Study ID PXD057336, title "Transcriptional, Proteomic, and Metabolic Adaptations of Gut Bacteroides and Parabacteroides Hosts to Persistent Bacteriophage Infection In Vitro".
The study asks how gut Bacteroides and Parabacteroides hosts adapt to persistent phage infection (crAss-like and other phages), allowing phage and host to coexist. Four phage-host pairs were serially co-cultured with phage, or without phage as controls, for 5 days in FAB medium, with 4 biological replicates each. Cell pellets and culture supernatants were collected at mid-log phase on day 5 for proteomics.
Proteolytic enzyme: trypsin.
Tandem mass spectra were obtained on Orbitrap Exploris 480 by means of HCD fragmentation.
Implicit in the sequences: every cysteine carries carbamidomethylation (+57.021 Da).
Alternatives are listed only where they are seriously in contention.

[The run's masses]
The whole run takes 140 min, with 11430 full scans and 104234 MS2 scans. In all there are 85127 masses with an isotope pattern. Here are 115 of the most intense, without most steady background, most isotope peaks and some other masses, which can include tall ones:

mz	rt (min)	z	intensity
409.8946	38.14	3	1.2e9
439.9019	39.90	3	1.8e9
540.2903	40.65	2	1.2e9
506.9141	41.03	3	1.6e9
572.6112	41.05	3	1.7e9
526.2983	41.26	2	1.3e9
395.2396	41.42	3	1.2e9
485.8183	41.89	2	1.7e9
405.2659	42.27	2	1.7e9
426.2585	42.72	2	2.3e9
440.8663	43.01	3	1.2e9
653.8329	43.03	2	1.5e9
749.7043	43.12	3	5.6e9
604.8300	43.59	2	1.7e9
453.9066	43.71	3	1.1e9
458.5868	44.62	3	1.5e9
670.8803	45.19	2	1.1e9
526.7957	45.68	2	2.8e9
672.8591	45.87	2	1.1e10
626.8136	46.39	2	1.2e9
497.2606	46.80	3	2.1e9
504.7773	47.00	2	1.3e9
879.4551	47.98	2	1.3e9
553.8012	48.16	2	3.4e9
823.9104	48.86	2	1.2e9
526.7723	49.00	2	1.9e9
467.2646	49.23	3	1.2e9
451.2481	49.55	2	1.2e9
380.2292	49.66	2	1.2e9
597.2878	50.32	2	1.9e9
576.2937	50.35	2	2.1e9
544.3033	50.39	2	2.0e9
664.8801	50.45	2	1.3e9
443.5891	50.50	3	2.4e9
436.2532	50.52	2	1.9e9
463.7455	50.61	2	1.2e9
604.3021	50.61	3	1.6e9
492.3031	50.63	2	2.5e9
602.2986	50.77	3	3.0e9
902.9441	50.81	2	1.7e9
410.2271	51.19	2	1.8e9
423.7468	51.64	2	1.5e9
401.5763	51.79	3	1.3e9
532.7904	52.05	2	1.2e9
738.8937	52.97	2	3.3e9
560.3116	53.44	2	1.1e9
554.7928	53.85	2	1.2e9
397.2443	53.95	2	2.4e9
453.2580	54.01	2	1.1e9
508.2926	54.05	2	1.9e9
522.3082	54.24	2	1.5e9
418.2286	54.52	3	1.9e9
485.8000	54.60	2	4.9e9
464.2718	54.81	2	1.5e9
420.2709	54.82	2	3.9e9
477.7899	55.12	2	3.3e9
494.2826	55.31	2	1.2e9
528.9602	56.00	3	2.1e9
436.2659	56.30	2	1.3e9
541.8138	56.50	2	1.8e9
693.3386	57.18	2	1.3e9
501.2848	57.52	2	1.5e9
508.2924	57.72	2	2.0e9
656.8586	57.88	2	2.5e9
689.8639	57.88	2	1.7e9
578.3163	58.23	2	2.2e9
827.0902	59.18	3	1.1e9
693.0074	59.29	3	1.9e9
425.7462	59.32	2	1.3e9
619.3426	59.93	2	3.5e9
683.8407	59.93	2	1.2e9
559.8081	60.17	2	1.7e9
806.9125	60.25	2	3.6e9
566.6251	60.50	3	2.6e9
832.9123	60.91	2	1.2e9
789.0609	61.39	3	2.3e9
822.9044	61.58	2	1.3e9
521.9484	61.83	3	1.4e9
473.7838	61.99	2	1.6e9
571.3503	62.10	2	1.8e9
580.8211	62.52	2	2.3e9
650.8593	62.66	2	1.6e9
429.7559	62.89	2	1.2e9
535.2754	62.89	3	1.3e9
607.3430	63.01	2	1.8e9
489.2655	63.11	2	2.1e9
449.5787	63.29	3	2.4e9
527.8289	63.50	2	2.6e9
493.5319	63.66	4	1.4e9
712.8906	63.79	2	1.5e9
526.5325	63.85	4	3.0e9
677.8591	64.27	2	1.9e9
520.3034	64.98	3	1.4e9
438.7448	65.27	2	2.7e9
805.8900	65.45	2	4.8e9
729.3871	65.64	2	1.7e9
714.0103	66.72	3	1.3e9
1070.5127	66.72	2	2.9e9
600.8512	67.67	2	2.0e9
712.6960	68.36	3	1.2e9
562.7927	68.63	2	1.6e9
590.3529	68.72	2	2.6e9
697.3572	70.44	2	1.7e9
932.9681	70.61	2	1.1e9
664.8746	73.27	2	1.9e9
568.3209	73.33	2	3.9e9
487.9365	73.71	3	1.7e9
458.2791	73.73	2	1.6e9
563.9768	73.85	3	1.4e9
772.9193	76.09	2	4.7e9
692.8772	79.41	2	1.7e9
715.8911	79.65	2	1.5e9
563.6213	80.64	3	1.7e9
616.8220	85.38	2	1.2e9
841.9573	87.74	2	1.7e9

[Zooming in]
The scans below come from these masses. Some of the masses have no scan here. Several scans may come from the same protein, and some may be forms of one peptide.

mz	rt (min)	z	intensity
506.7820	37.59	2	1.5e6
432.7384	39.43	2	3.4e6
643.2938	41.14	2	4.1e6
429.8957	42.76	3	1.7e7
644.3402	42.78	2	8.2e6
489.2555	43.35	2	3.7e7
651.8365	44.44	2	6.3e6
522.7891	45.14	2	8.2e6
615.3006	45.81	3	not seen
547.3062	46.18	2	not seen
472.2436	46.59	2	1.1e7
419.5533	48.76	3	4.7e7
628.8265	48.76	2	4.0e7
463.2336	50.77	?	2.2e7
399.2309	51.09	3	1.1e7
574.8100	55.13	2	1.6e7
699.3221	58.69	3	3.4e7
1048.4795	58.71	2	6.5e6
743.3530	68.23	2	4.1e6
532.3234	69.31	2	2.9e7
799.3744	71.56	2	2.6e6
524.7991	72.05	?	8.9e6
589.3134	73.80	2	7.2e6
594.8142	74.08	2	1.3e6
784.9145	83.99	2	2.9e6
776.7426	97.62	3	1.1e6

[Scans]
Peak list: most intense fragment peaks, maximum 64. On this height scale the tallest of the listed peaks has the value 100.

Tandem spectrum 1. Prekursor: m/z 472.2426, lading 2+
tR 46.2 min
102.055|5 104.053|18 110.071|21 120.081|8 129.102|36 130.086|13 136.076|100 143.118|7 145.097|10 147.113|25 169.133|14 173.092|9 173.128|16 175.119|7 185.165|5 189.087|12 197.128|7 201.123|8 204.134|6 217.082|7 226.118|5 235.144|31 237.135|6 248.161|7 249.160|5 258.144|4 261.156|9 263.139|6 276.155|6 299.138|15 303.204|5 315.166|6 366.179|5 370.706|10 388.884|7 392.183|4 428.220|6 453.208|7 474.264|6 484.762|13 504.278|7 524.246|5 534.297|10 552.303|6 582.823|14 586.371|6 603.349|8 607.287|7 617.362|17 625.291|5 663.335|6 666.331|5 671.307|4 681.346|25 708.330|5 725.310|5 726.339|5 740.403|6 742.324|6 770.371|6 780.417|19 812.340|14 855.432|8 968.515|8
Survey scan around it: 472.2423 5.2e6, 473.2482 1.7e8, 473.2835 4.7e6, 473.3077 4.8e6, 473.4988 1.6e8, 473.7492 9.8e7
Ranked matches:
1) YVEYIEK (99%)
Source protein: Peptidoglycan hydrolase (lytG, A0A6N2W2D5, Bacteroides intestinalis)
Assigned peaks:
136.08  imm Y
129.10  y1-H2O
235.14  a2
147.11  y1
681.35  y5
780.42  y6
130.09  y1-NH3
534.30  y4-H2O
263.14  b2
276.16  y2
552.30  y4
663.34  y5-H2O
102.06  imm E
258.14  y2-H2O
392.18  b3

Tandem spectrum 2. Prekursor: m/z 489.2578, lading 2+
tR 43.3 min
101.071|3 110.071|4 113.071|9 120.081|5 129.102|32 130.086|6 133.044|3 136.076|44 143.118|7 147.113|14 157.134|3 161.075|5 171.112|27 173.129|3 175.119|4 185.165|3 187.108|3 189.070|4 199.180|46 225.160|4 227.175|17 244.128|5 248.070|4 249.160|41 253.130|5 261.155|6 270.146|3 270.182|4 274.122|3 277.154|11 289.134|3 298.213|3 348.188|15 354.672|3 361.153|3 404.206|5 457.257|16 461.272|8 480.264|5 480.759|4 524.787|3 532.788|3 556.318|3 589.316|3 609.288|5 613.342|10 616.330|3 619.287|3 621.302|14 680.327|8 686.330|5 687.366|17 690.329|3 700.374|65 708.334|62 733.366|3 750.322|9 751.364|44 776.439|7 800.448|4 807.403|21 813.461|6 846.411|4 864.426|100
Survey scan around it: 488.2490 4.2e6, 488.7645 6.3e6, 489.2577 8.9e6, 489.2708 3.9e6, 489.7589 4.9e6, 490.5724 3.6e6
Ranked matches:
1) IGVSCISNK (99%)
Source protein: Pyridoxal phosphate-dependent aminotransferase (DW712_20920, A0A414L1W0, Bacteroides intestinalis)
Assigned peaks:
864.43  y8
708.33  y6
129.10  y1-H2O
171.11  b2
807.40  y7
348.19  y3
621.30  y5
147.11  y1
461.27  y4
143.12  a2
261.16  y2
130.09  y1-NH3
244.13  y2-NH3
404.21  y7++
270.18  b3
846.41  y8-H2O
361.15  internal SCI
690.33  y6-H2O
354.67  y6++
133.04  imm C(cam)
Probably co-isolated: ILAASM(ox)VEK, 2+, precursor 489.27. Ions: b2 227.18, b3 298.21, y5 609.29, y6 680.33, y7 751.36

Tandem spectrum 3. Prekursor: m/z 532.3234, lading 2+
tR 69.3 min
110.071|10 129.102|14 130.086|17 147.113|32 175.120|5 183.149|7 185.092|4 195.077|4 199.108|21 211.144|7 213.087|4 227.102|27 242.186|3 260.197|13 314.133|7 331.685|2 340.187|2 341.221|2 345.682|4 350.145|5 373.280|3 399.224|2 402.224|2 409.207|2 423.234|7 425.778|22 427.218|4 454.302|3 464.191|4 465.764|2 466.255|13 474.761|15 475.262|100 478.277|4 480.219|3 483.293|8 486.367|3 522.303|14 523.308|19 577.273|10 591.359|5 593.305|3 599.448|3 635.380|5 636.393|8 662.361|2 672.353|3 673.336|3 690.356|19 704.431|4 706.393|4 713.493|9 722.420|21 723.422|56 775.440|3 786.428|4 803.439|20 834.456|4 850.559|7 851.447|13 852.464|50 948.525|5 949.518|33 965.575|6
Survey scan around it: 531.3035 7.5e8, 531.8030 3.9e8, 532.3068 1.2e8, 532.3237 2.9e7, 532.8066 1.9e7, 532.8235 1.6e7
Ranked matches: unidentified
A peptide near this m/z would explain some peaks: IPESIVTFR, 2+, precursor 531.30. Ions: y1 175.12, b2 211.14, b3 340.19, y3 423.23, b4 427.22, y4 522.30, y6 722.42

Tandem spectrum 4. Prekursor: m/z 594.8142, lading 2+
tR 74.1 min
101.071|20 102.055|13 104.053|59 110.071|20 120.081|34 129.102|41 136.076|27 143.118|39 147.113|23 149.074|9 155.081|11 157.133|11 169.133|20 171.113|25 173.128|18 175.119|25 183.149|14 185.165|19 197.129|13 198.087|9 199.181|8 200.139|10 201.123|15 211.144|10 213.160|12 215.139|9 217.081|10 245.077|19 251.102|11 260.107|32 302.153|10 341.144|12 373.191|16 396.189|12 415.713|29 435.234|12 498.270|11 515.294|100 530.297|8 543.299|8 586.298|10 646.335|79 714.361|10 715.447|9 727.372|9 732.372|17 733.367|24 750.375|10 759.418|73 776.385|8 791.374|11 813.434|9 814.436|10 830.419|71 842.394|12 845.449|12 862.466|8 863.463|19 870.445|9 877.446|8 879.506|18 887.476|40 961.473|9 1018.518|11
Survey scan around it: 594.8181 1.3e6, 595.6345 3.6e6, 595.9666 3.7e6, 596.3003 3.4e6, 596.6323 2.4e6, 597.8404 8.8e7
Ranked matches:
1) GLMQLMPATAR (99%)
Source protein: Lytic transglycosylase F (DW712_02460, A0A414LLQ9, Bacteroides intestinalis)
Assigned peaks:
515.29  y5
646.34  y6
759.42  y7
104.05  imm M
887.48  y8
143.12  a2
171.11  b2
175.12  y1
101.07  imm Q
373.19  internal LMQ
435.23  y8-H2O++
498.27  y5-NH3
1018.52  y9
302.15  b3
586.30  precursor-NH3++
870.45  y8-NH3
543.30  b5

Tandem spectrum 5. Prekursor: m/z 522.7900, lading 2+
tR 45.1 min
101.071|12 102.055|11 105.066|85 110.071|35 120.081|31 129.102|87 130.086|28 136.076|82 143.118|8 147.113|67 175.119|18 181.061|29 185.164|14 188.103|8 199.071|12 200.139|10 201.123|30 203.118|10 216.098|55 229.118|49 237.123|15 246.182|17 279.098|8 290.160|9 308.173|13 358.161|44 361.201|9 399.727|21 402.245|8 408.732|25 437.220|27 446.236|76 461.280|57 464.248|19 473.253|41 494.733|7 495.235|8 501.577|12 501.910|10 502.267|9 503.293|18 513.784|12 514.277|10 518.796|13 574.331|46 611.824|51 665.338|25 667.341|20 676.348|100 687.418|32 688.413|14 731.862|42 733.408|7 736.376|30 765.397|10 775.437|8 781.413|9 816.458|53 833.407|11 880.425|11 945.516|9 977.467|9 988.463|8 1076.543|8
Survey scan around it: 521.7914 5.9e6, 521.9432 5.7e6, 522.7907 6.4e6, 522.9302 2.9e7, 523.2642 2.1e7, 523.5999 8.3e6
Ranked matches: no reliable match

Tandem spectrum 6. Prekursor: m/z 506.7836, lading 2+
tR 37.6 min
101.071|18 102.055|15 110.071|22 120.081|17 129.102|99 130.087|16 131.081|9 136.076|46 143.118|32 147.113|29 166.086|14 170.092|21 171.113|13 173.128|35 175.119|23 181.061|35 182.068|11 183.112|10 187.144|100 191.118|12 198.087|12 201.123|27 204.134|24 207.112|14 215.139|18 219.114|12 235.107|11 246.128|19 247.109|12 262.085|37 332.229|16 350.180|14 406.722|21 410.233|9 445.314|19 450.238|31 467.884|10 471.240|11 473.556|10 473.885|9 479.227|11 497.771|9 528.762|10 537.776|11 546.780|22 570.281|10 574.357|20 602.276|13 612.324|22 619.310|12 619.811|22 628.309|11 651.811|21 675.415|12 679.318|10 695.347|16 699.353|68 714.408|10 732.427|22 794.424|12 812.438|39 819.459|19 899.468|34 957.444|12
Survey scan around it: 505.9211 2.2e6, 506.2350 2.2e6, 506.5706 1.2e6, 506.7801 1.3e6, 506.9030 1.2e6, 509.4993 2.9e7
Ranked matches:
1) LSLSSNHVR (90%)
Source protein: histidine kinase (DWZ95_11890, A0A415N8B8, Bacteroides intestinalis)
Assigned peaks:
699.35  y6
812.44  y7
173.13  a2
899.47  y8
450.24  y8++
201.12  b2
175.12  y1
110.07  imm H
612.32  y5
406.72  y7++
350.18  y6++
794.42  y7-H2O
183.11  b2-H2O
497.77  precursor-H2O++
Probably co-isolated: NM(ox)YNGTSGTELKGK, 3+, precursor 505.91. Ions: y1 147.11, y2 204.13, b2 262.09, y3 332.23, y4 445.31, y5 574.36, y7 732.43, y8 819.46

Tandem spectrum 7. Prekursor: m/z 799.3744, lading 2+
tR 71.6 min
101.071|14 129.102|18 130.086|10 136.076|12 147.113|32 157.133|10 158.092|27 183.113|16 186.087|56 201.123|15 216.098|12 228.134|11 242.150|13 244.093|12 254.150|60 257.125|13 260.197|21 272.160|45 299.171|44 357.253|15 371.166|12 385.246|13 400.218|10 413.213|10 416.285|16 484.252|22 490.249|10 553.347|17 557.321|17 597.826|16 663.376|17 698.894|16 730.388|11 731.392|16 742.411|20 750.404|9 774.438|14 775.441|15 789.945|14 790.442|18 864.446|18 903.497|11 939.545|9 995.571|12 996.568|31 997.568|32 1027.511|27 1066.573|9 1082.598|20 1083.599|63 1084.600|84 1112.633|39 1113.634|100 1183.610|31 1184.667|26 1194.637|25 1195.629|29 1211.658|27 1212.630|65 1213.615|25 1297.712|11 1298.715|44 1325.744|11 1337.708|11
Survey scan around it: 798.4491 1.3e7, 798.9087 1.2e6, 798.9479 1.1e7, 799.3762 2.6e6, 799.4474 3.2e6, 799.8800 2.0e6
Ranked matches:
1) AANEGQYNFLDEVK (90%)
Source protein: Pyridoxal phosphate-dependent aminotransferase (DW712_20920, A0A414L1W0, Bacteroides intestinalis)
Assigned peaks:
147.11  y1
1027.51  y8
864.45  y7
129.10  y1-H2O
101.07  imm Q
257.13  b3
136.08  imm Y
490.25  y4
130.09  y1-NH3
750.40  y6

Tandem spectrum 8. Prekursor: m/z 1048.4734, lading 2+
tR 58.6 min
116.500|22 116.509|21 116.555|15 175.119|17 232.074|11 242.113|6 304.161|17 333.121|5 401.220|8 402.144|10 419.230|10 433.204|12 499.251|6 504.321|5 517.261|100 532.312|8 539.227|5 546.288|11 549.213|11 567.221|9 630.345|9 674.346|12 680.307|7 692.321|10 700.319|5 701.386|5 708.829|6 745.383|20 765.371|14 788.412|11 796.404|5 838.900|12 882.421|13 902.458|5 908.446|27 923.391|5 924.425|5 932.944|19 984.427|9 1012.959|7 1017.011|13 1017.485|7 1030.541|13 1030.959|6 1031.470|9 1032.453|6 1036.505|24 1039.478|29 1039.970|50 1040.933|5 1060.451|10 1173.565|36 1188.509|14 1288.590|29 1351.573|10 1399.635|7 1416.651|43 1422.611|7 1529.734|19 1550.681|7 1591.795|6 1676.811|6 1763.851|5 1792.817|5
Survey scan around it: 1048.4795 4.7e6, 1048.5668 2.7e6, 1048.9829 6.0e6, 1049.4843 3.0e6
Ranked matches:
1) ACTSFIQDHQYAQLEER (90%)
Source protein: Pyridoxal phosphate-dependent aminotransferase (DW712_20920, A0A414L1W0, Bacteroides intestinalis)
Assigned peaks:
1039.97  precursor-NH3++
1416.65  y11
1173.57  y9
1288.59  y10
1039.48  precursor-H2O++
908.45  y7
1036.51  y8
745.38  y6
932.94  y15++
1529.73  y12
304.16  y2
175.12  y1
1188.51  b10
765.37  y12++
882.42  y14++
433.20  y3
838.90  y13++
674.35  y5
549.21  b5-H2O
232.07  b2
546.29  y4
1060.45  b9
1351.57  b11
402.14  b4-H2O
567.22  b5
1012.96  y16++
1399.64  y11-NH3
1550.68  b13
1422.61  b12
680.31  b6
1032.45  a9
708.83  y11++
1676.81  y13
923.39  b8
539.23  a5
333.12  b3
924.43  y15-NH3++
700.32  y11-NH3++

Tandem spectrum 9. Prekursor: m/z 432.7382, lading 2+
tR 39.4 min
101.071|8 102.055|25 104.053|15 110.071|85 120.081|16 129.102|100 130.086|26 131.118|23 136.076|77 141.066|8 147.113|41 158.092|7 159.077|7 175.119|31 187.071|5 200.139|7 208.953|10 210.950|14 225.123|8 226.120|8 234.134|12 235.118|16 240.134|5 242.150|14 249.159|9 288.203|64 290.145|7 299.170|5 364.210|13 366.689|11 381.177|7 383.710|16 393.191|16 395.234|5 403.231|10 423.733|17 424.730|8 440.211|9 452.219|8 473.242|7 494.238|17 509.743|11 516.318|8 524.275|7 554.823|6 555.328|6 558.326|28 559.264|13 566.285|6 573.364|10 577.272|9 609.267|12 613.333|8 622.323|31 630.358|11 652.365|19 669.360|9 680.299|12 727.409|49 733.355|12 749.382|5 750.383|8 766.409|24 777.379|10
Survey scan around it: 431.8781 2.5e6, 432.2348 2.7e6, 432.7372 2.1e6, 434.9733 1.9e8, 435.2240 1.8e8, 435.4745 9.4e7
Ranked matches:
1) HPNLDIR (99%)
Source protein: histidine kinase (DWZ95_11890, A0A415N8B8, Bacteroides intestinalis)
Assigned peaks:
110.07  imm H
288.20  y2
727.41  y6
175.12  y1
423.73  precursor-H2O++
235.12  b2
364.21  y6++
559.26  b5-H2O
630.36  y5
403.23  y3
577.27  b5
440.21  internal PNLD
516.32  y4
613.33  y5-NH3
158.09  y1-NH3
Probably co-isolated: MKNIEADTSMR, 3+, precursor 432.54. Ions: y3 393.19, y4 494.24, y5 609.27, y6 680.30

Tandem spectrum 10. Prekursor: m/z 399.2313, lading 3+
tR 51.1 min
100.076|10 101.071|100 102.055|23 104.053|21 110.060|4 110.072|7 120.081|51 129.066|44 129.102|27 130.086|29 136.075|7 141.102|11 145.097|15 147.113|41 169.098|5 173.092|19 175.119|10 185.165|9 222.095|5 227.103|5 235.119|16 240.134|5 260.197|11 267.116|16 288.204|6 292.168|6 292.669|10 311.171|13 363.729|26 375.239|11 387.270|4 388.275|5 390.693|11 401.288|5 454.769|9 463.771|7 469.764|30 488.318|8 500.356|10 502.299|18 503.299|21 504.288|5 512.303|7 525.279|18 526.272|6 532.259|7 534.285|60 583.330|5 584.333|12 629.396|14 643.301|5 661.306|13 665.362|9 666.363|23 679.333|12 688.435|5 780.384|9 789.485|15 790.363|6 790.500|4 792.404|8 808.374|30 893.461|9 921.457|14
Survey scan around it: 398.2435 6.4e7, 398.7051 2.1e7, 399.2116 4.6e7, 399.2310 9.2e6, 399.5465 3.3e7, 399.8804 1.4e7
Ranked matches:
1) ATPHTSILSLR (90%)
Source protein: Lytic transglycosylase F (DW712_02460, A0A414LLQ9, Bacteroides intestinalis)
Assigned peaks:
503.30  y9-H2O++
173.09  b2
789.49  y7
145.10  a2
375.24  y3
175.12  y1
454.77  y8-H2O++
488.32  y4
463.77  y8++
512.30  y9++
110.07  imm H
288.20  y2
688.44  y6

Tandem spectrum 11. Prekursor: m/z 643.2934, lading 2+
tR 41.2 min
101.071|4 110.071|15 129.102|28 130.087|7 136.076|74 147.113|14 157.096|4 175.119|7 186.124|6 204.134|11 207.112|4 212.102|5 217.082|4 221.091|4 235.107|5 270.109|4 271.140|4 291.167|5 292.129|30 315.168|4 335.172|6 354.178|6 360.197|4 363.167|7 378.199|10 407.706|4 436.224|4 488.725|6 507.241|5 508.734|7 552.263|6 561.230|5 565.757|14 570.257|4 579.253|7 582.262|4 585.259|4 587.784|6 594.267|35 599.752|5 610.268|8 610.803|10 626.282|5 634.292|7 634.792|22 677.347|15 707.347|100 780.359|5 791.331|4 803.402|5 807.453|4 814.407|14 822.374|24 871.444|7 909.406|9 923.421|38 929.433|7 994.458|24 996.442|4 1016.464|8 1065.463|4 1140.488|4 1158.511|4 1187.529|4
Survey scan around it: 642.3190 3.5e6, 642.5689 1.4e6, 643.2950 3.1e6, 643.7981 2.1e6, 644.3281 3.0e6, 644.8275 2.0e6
Ranked matches:
1) AGYATDPSYANR (99%)
Source protein: Peptidoglycan hydrolase (lytG, A0A6N2W2D5, Bacteroides intestinalis)
Assigned peaks:
707.35  y6
136.08  imm Y
923.42  y8
292.13  b3
994.46  y9
822.37  y7
175.12  y1
363.17  b4
634.29  precursor-H2O++
354.18  y6++
335.17  a4
488.73  y9-H2O++
235.11  internal YA
561.23  b6-H2O
1140.49  y10-NH3
217.08  internal TD
360.20  y3
207.11  internal YA-CO
570.26  y10-H2O++
101.07  a2
221.09  internal GY

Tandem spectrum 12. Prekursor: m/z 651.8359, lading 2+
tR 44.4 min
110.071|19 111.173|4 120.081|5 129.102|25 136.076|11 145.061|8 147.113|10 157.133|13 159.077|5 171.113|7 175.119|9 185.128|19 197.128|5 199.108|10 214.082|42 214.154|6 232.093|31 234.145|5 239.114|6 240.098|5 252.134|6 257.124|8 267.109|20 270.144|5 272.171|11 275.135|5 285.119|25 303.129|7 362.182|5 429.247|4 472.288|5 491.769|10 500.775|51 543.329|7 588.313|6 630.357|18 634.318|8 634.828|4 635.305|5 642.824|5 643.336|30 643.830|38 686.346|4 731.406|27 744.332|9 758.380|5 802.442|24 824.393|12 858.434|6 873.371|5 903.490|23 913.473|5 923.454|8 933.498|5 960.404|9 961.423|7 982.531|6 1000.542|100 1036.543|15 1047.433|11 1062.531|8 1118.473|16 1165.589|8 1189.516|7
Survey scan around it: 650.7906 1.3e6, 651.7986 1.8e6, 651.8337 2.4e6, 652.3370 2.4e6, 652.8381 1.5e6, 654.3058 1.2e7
Ranked matches:
1) SGSAPTATSASLPR (99%)
Source protein: histidine kinase (DWZ95_11890, A0A415N8B8, Bacteroides intestinalis)
Assigned peaks:
1000.54  y10
500.78  y10++
214.08  b3-H2O
232.09  b3
731.41  y7
285.12  b4-H2O
802.44  y8
903.49  y9
630.36  y6
272.17  y2
199.11  internal PT
491.77  y10-H2O++
175.12  y1
145.06  b2
303.13  b4
543.33  y5
171.11  internal PT-CO
982.53  y10-H2O
252.13  internal APT-H2O
472.29  y4
270.14  internal APT
159.08  internal SA
275.14  a4

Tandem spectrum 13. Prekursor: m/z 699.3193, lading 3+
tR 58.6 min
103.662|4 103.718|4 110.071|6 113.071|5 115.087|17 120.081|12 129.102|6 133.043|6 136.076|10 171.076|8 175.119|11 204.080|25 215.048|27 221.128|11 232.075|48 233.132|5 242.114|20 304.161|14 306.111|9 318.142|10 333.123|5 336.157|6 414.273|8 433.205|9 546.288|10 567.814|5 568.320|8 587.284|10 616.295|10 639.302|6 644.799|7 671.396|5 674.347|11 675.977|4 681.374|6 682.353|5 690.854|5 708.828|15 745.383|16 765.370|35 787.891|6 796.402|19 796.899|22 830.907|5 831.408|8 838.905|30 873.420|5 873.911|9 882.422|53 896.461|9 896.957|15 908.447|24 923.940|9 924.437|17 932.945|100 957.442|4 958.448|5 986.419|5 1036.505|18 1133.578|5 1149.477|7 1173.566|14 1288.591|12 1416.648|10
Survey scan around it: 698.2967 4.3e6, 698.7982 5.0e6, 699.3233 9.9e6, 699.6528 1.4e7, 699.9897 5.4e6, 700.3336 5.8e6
The same neutral mass as scan 8, at another charge and at about the same time. The peaks in common include that scan's y9, y10, y11, y11++, y12++, y13++, y14++ and y15++.
Ranked matches:
1) ACTSFIQDHQYAQLEER (99%)
Source protein: Pyridoxal phosphate-dependent aminotransferase (DW712_20920, A0A414L1W0, Bacteroides intestinalis)
Assigned peaks:
932.95  y15++
882.42  y14++
232.08  b2
765.37  y12++
838.91  y13++
204.08  a2
908.45  y7
1036.51  y8
924.44  y15-NH3++
745.38  y6
708.83  y11++
1173.57  y9
304.16  y2
120.08  imm F
1288.59  y10
175.12  y1
674.35  y5
546.29  y4
1416.65  y11
318.14  internal TSF-H2O
587.28  y9++
136.08  imm Y
923.94  y15-H2O++
873.91  y14-NH3++
433.21  y3
644.80  y10++
336.16  internal TSF
133.04  imm C(cam)
110.07  imm H
873.42  y14-H2O++
333.12  b3

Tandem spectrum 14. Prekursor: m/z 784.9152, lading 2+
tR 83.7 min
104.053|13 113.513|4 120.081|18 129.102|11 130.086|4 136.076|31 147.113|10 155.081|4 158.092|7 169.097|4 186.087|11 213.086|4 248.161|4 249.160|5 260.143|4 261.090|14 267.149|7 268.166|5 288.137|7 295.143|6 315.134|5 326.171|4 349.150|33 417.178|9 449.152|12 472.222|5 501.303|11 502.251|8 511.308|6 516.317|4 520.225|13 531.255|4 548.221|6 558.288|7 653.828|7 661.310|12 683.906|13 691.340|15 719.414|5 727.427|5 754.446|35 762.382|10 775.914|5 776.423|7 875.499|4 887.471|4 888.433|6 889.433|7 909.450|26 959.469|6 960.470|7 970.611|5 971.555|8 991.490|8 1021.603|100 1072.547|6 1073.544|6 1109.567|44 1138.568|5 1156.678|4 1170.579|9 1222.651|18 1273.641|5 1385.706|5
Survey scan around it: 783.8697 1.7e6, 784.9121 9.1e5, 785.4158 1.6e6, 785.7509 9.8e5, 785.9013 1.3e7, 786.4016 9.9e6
Ranked matches:
1) MEMGVPGLPPSAVGVK (90%)
Source protein: Pyridoxal phosphate-dependent aminotransferase (DW712_20920, A0A414L1W0, Bacteroides intestinalis)
Assigned peaks:
1021.60  y11
754.45  y8
261.09  b2
520.23  a5
104.05  imm M
449.15  b4
129.10  y1-H2O
147.11  y1
417.18  internal EMGV
288.14  internal MGV
511.31  y11++
548.22  b5
268.17  internal PGL
130.09  y1-NH3
Probably co-isolated: NAYISIFTCPSVAK, 2+, precursor 785.90. Ions: b2 186.09, b3 349.15, y5 501.30, y7 762.38, y8 909.45, y10 1109.57, y11 1222.65, y12 1385.71

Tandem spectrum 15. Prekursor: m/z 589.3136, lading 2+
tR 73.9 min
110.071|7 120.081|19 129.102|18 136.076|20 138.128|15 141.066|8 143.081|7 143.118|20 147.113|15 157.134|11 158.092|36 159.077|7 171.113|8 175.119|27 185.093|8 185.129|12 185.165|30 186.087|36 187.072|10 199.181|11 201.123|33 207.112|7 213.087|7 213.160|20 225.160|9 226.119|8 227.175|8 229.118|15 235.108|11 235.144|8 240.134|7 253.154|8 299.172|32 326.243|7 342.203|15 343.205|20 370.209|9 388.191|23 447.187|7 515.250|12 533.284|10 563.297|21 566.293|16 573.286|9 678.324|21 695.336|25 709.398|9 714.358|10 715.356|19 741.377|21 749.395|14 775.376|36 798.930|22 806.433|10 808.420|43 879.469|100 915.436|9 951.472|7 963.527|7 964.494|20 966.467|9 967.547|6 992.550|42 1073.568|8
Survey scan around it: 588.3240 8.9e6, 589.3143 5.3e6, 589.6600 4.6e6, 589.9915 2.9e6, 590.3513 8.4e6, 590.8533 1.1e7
Ranked matches:
1) NALALEYLDR (99%)
Source protein: ABC transporter ATP-binding protein (DWX27_13790, A0A3E4IMD4, Bacteroides intestinalis)
Assigned peaks:
808.42  y6
992.55  y8
158.09  a2
186.09  b2
299.17  b3
175.12  y1
695.34  y5
136.08  imm Y
566.29  y4
370.21  b4

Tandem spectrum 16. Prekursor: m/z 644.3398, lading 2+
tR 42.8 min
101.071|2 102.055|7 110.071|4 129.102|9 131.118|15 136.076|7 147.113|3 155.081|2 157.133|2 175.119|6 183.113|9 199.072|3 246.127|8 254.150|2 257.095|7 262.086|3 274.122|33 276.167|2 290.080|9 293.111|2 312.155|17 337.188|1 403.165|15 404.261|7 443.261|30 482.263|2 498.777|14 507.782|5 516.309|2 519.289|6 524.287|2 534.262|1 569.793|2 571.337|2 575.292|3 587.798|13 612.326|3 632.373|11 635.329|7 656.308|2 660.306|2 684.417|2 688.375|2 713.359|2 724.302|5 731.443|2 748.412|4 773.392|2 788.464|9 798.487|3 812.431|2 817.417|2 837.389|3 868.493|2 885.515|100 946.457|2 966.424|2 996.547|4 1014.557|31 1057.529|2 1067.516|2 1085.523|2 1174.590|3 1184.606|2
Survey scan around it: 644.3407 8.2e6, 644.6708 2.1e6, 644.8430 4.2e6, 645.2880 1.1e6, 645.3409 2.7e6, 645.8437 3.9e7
Ranked matches:
1) LCEPGVIDKTR (99%)
Source protein: CYTH domain-containing protein (DWW10_01575, A0A412YLK5, Bacteroides intestinalis)
Assigned peaks:
885.52  y8
274.12  b2
1014.56  y9
443.26  y8++
403.17  b3
498.78  y9-H2O++
587.80  y10++
632.37  y5
290.08  internal CE
788.46  y7
246.13  a2
635.33  precursor-H2O++
404.26  y3
102.06  imm E
519.29  y4
175.12  y1
507.78  y9++
996.55  y9-H2O
1174.59  y10
262.09  internal CE-CO
656.31  b6
868.49  y8-NH3
731.44  y6
254.15  internal PGV
482.26  internal PGVID
155.08  internal PG
276.17  y2

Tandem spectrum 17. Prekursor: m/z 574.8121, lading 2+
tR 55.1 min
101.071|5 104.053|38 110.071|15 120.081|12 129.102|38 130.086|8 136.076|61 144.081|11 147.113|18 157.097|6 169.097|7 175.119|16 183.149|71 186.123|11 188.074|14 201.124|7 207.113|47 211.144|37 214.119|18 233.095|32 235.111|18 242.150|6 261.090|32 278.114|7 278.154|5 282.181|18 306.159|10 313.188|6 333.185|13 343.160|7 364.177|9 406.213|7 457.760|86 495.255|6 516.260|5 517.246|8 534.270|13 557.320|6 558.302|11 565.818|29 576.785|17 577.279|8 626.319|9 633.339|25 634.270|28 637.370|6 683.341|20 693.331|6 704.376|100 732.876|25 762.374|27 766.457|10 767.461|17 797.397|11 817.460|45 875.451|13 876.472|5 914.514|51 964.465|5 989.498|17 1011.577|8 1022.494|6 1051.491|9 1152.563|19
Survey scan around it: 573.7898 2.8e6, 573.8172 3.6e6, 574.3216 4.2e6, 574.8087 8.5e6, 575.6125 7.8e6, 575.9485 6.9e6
Ranked matches:
1) YAPLAVQQMK (99%)
Source protein: Peptidoglycan hydrolase (lytG, A0A6N2W2D5, Bacteroides intestinalis)
Assigned peaks:
704.38  y6
457.76  y8++
183.15  internal PL-CO
136.08  imm Y
914.51  y8
207.11  a2
817.46  y7
129.10  y1-H2O
104.05  imm M
211.14  internal PL
633.34  y5
235.11  b2
147.11  y1
282.18  internal APL
534.27  y4
130.09  y1-NH3
517.25  y4-NH3
169.10  internal AP
406.21  y3
637.37  internal PLAVQQ
516.26  y4-H2O
278.15  y2
101.07  imm Q

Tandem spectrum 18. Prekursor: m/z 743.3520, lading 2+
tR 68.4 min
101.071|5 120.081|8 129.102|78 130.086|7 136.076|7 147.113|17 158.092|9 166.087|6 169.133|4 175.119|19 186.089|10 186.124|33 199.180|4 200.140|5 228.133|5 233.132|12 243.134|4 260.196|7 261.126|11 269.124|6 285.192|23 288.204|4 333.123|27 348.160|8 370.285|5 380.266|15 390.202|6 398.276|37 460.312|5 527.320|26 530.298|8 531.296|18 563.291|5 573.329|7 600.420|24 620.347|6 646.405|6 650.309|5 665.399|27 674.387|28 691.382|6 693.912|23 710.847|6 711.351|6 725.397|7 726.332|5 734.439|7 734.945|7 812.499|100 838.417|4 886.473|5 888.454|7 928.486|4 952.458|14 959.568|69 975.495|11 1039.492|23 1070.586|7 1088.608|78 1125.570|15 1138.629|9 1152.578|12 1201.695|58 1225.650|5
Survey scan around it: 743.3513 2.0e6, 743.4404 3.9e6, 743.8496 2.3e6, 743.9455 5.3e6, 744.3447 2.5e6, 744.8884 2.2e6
Ranked matches: unidentified
A peptide near this m/z would explain some peaks: VGKLEFPDALLKR, 2+, precursor 743.44. Ions: y1 175.12, b3 285.19, b4 398.28, b5 527.32, y5 600.42, b6 674.39, y7 812.50, b8 886.47, y8 959.57, b10 1070.59, y9 1088.61, y10 1201.70

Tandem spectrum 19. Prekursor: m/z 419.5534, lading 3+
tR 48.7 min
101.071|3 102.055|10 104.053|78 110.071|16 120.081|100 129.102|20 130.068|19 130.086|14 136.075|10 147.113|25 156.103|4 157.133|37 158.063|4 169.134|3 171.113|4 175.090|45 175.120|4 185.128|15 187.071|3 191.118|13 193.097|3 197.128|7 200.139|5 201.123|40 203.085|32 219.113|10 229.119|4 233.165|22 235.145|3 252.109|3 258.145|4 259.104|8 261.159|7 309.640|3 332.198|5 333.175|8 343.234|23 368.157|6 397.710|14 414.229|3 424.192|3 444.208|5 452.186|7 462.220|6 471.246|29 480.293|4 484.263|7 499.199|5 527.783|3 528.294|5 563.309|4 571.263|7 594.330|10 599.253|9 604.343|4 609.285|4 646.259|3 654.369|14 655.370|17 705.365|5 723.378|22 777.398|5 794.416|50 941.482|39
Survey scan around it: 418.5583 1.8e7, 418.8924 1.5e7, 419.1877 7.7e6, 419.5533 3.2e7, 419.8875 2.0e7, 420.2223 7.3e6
Ranked matches:
1) MAIFAENHPVK (99%)
Source protein: Pyridoxal phosphate-dependent aminotransferase (DW712_20920, A0A414L1W0, Bacteroides intestinalis)
Assigned peaks:
120.08  imm F
104.05  imm M
794.42  y7
175.09  a2
941.48  y8
157.13  internal AI-CO
203.09  b2
471.25  y8++
147.11  y1
343.23  y3
723.38  y6
233.17  internal IF-CO
129.10  y1-H2O
110.07  imm H
185.13  internal AI
130.09  y1-NH3
397.71  y7++
191.12  internal FA-CO
102.06  imm E
219.11  internal FA
594.33  y5
197.13  internal PV
261.16  internal IF
452.19  internal AENH
332.20  internal AIF
705.37  y6-H2O
480.29  y4
563.31  y10++
527.78  y9++
169.13  internal PV-CO
252.11  internal NH
Probably co-isolated: TEHMFFEGEK, 3+, precursor 418.85. Ions: y3 333.18, b3 368.16, y4 462.22, b4 499.20, y5 609.29

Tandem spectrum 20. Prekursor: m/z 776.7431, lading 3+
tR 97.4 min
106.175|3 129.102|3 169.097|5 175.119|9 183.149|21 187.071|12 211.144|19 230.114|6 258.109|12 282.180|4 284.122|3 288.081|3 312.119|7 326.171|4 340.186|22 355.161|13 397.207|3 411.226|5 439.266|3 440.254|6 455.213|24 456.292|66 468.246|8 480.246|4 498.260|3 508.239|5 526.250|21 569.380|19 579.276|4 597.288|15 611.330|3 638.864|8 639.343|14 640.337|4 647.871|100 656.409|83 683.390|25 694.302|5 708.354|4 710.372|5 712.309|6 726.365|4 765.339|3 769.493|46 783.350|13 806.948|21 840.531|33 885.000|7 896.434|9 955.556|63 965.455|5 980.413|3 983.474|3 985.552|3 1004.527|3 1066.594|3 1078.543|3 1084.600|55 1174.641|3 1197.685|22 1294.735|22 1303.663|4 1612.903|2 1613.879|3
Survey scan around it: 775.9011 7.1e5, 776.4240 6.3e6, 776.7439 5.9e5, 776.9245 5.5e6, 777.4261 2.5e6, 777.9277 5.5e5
Ranked matches: no reliable match
A peptide near this m/z would explain some peaks: ADAPLEDAISLPALR, 2+, precursor 776.42. Ions: y1 175.12, b2 187.07, b3 258.11, b4 355.16, y4 456.29, b5 468.25, y5 569.38, b6 597.29, y6 656.41, y7 769.49, b8 783.35, y8 840.53, b9 896.43, y9 955.56, b10 983.47, y10 1084.60, y11 1197.69, y12 1294.74

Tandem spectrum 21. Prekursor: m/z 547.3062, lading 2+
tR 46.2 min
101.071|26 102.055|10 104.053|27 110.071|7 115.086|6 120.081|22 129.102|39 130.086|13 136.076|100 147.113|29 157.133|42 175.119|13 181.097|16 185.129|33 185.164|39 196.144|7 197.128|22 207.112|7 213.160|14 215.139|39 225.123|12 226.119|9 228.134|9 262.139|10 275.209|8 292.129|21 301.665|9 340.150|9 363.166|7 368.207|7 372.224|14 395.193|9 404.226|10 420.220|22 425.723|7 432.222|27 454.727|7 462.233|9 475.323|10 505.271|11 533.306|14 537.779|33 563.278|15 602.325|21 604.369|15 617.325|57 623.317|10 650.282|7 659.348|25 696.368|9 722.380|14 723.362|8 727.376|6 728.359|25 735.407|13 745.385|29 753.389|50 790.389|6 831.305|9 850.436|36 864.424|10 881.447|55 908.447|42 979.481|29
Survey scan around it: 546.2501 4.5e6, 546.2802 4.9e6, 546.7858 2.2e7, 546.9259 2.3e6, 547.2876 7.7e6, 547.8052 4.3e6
Ranked matches:
1) IVQGYISSAR (99%)
Source protein: CYTH domain-containing protein (DWW10_01575, A0A412YLK5, Bacteroides intestinalis)
Assigned peaks:
136.08  imm Y
881.45  y8
753.39  y7
185.16  a2
432.22  y8-H2O++
101.07  imm Q
420.22  y4
213.16  b2
533.31  y5
175.12  y1
864.42  y8-NH3
696.37  y6
462.23  internal QGYI
Probably co-isolated: LAYQAGNLDK, 2+, precursor 546.79. Ions: y1 147.11, b2 185.13, y2 262.14, y6 617.33, y7 745.39, y8 908.45, y9 979.48

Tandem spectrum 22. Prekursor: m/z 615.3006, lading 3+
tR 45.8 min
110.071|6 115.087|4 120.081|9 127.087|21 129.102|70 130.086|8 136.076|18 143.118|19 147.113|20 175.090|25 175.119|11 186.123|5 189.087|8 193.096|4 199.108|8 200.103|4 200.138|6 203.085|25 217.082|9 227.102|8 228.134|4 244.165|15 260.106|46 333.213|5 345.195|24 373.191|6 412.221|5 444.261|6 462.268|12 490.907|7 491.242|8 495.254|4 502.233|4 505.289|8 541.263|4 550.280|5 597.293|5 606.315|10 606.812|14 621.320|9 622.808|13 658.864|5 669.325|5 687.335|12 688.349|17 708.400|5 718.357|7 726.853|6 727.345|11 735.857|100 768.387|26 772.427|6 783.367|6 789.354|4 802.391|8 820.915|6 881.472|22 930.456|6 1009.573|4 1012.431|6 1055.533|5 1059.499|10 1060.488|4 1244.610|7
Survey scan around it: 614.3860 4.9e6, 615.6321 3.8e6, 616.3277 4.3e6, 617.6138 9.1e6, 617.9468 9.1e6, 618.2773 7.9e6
Ranked matches:
1) AMGLPEGKEQNPEESVK as its M+1 isotope (50%)
2) AMGIPEGKEQNPEESVK as its M+1 isotope (50%)
The sequence fits with Ile and with Leu.
Source protein: Lytic transglycosylase F (DW712_02460, A0A414LLQ9, Bacteroides intestinalis)
Assigned peaks, taking the likeliest candidate:
735.86  y13++
129.10  y1-H2O
260.11  b3
175.09  a2
203.09  b2
345.20  a4
147.11  y1
688.35  y6
622.81  y11++
687.34  y12++
727.35  y13-NH3++
1059.50  y9
217.08  internal ES
227.10  internal PE
130.09  y1-NH3
199.11  internal PE-CO
802.39  y7
189.09  internal ES-CO
1244.61  y11
373.19  b4
820.92  y15++
930.46  y8
726.85  y13-H2O++
333.21  y3
412.22  internal PEGK
186.12  internal GK
669.33  internal PEGKEQ
541.26  internal PEGKE

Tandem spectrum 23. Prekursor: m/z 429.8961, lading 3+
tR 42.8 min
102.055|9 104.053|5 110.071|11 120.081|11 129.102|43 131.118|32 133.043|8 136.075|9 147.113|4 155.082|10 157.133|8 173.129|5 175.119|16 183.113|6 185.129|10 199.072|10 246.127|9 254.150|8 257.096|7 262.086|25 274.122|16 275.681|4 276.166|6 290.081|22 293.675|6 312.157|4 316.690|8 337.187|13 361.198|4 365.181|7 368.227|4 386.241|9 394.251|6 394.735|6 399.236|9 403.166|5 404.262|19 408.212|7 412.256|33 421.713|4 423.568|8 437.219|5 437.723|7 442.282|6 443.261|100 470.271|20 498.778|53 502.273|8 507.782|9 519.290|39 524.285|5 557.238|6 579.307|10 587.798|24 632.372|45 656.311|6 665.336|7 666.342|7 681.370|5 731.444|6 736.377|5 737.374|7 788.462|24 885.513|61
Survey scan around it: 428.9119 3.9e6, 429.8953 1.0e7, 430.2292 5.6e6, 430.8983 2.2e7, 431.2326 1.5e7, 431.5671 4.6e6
The same neutral mass as scan 16, in a different charge state and at about the same time. Shared peaks include scan 16's y4, y5, y6, y7, y8, y8++, y9++ and y10++.
Ranked matches:
1) LCEPGVIDKTR (99%)
Source protein: CYTH domain-containing protein (DWW10_01575, A0A412YLK5, Bacteroides intestinalis)
Assigned peaks:
443.26  y8++
885.51  y8
498.78  y9-H2O++
632.37  y5
519.29  y4
262.09  internal CE-CO
587.80  y10++
788.46  y7
290.08  internal CE
404.26  y3
274.12  b2
175.12  y1
155.08  internal PG
507.78  y9++
246.13  a2
102.06  imm E
254.15  internal PGV
316.69  y5++
133.04  imm C(cam)
276.17  y2
394.74  y7++
656.31  b6
731.44  y6
557.24  b5
403.17  b3

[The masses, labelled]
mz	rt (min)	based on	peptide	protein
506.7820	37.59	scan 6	LSLSSNHVR	histidine kinase (A0A415N8B8)
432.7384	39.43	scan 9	HPNLDIR	histidine kinase (A0A415N8B8)
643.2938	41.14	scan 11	AGYATDPSYANR	lytG
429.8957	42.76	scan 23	LCEPGVIDKTR	CYTH domain-containing protein (A0A412YLK5)
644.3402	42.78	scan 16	LCEPGVIDKTR	CYTH domain-containing protein (A0A412YLK5)
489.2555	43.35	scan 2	IGVSCISNK	Pyridoxal phosphate-dependent aminotransferase (A0A414L1W0)
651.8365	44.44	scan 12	SGSAPTATSASLPR	histidine kinase (A0A415N8B8)
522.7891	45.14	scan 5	unassigned	-
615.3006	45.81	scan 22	AMGLPEGKEQNPEESVK as its M+1 isotope (I or L uncertain)	Lytic transglycosylase F (A0A414LLQ9)
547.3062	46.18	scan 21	IVQGYISSAR	CYTH domain-containing protein (A0A412YLK5)
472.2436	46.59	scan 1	YVEYIEK	lytG
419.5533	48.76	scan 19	MAIFAENHPVK	Pyridoxal phosphate-dependent aminotransferase (A0A414L1W0)
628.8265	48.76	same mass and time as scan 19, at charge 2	MAIFAENHPVK	Pyridoxal phosphate-dependent aminotransferase (A0A414L1W0)
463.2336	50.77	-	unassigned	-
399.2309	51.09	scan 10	ATPHTSILSLR	Lytic transglycosylase F (A0A414LLQ9)
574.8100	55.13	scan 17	YAPLAVQQMK	lytG
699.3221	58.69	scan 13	ACTSFIQDHQYAQLEER	Pyridoxal phosphate-dependent aminotransferase (A0A414L1W0)
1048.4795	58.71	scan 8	ACTSFIQDHQYAQLEER	Pyridoxal phosphate-dependent aminotransferase (A0A414L1W0)
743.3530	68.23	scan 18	unassigned	-
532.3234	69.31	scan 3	unassigned	-
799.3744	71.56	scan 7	AANEGQYNFLDEVK	Pyridoxal phosphate-dependent aminotransferase (A0A414L1W0)
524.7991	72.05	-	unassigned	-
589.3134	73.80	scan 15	NALALEYLDR	ABC transporter ATP-binding protein (A0A3E4IMD4)
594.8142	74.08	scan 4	GLMQLMPATAR	Lytic transglycosylase F (A0A414LLQ9)
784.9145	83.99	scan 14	MEMGVPGLPPSAVGVK	Pyridoxal phosphate-dependent aminotransferase (A0A414L1W0)
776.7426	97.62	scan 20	unassigned	-

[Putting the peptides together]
- Scans 1, 11 and 17: 3 peptides of Peptidoglycan hydrolase (lytG, A0A6N2W2D5, Bacteroides intestinalis). These scans cover residues 31-47 and 147-158 of its 308 residues.
- Scans 2, 7, 8, 13, 14 and 19: 5 peptides of Pyridoxal phosphate-dependent aminotransferase (DW712_20920, A0A414L1W0, Bacteroides intestinalis). These scans cover residues 49-64, 268-276, 324-337 and 411-438 of its 438 residues.
- Scans 4, 10 and 22: 3 peptides of Lytic transglycosylase F (DW712_02460, A0A414LLQ9, Bacteroides intestinalis). These scans cover residues 274-284 and 331-358 of its 463 residues.
- Scans 6, 9 and 12: 3 peptides of histidine kinase (DWZ95_11890, A0A415N8B8, Bacteroides intestinalis). These scans cover residues 82-90, 237-250 and 288-294 of its 1436 residues.
- Scans 16, 21 and 23: 2 peptides of CYTH domain-containing protein (DWW10_01575, A0A412YLK5, Bacteroides intestinalis). These scans cover residues 25-34 and 80-90 of its 155 residues.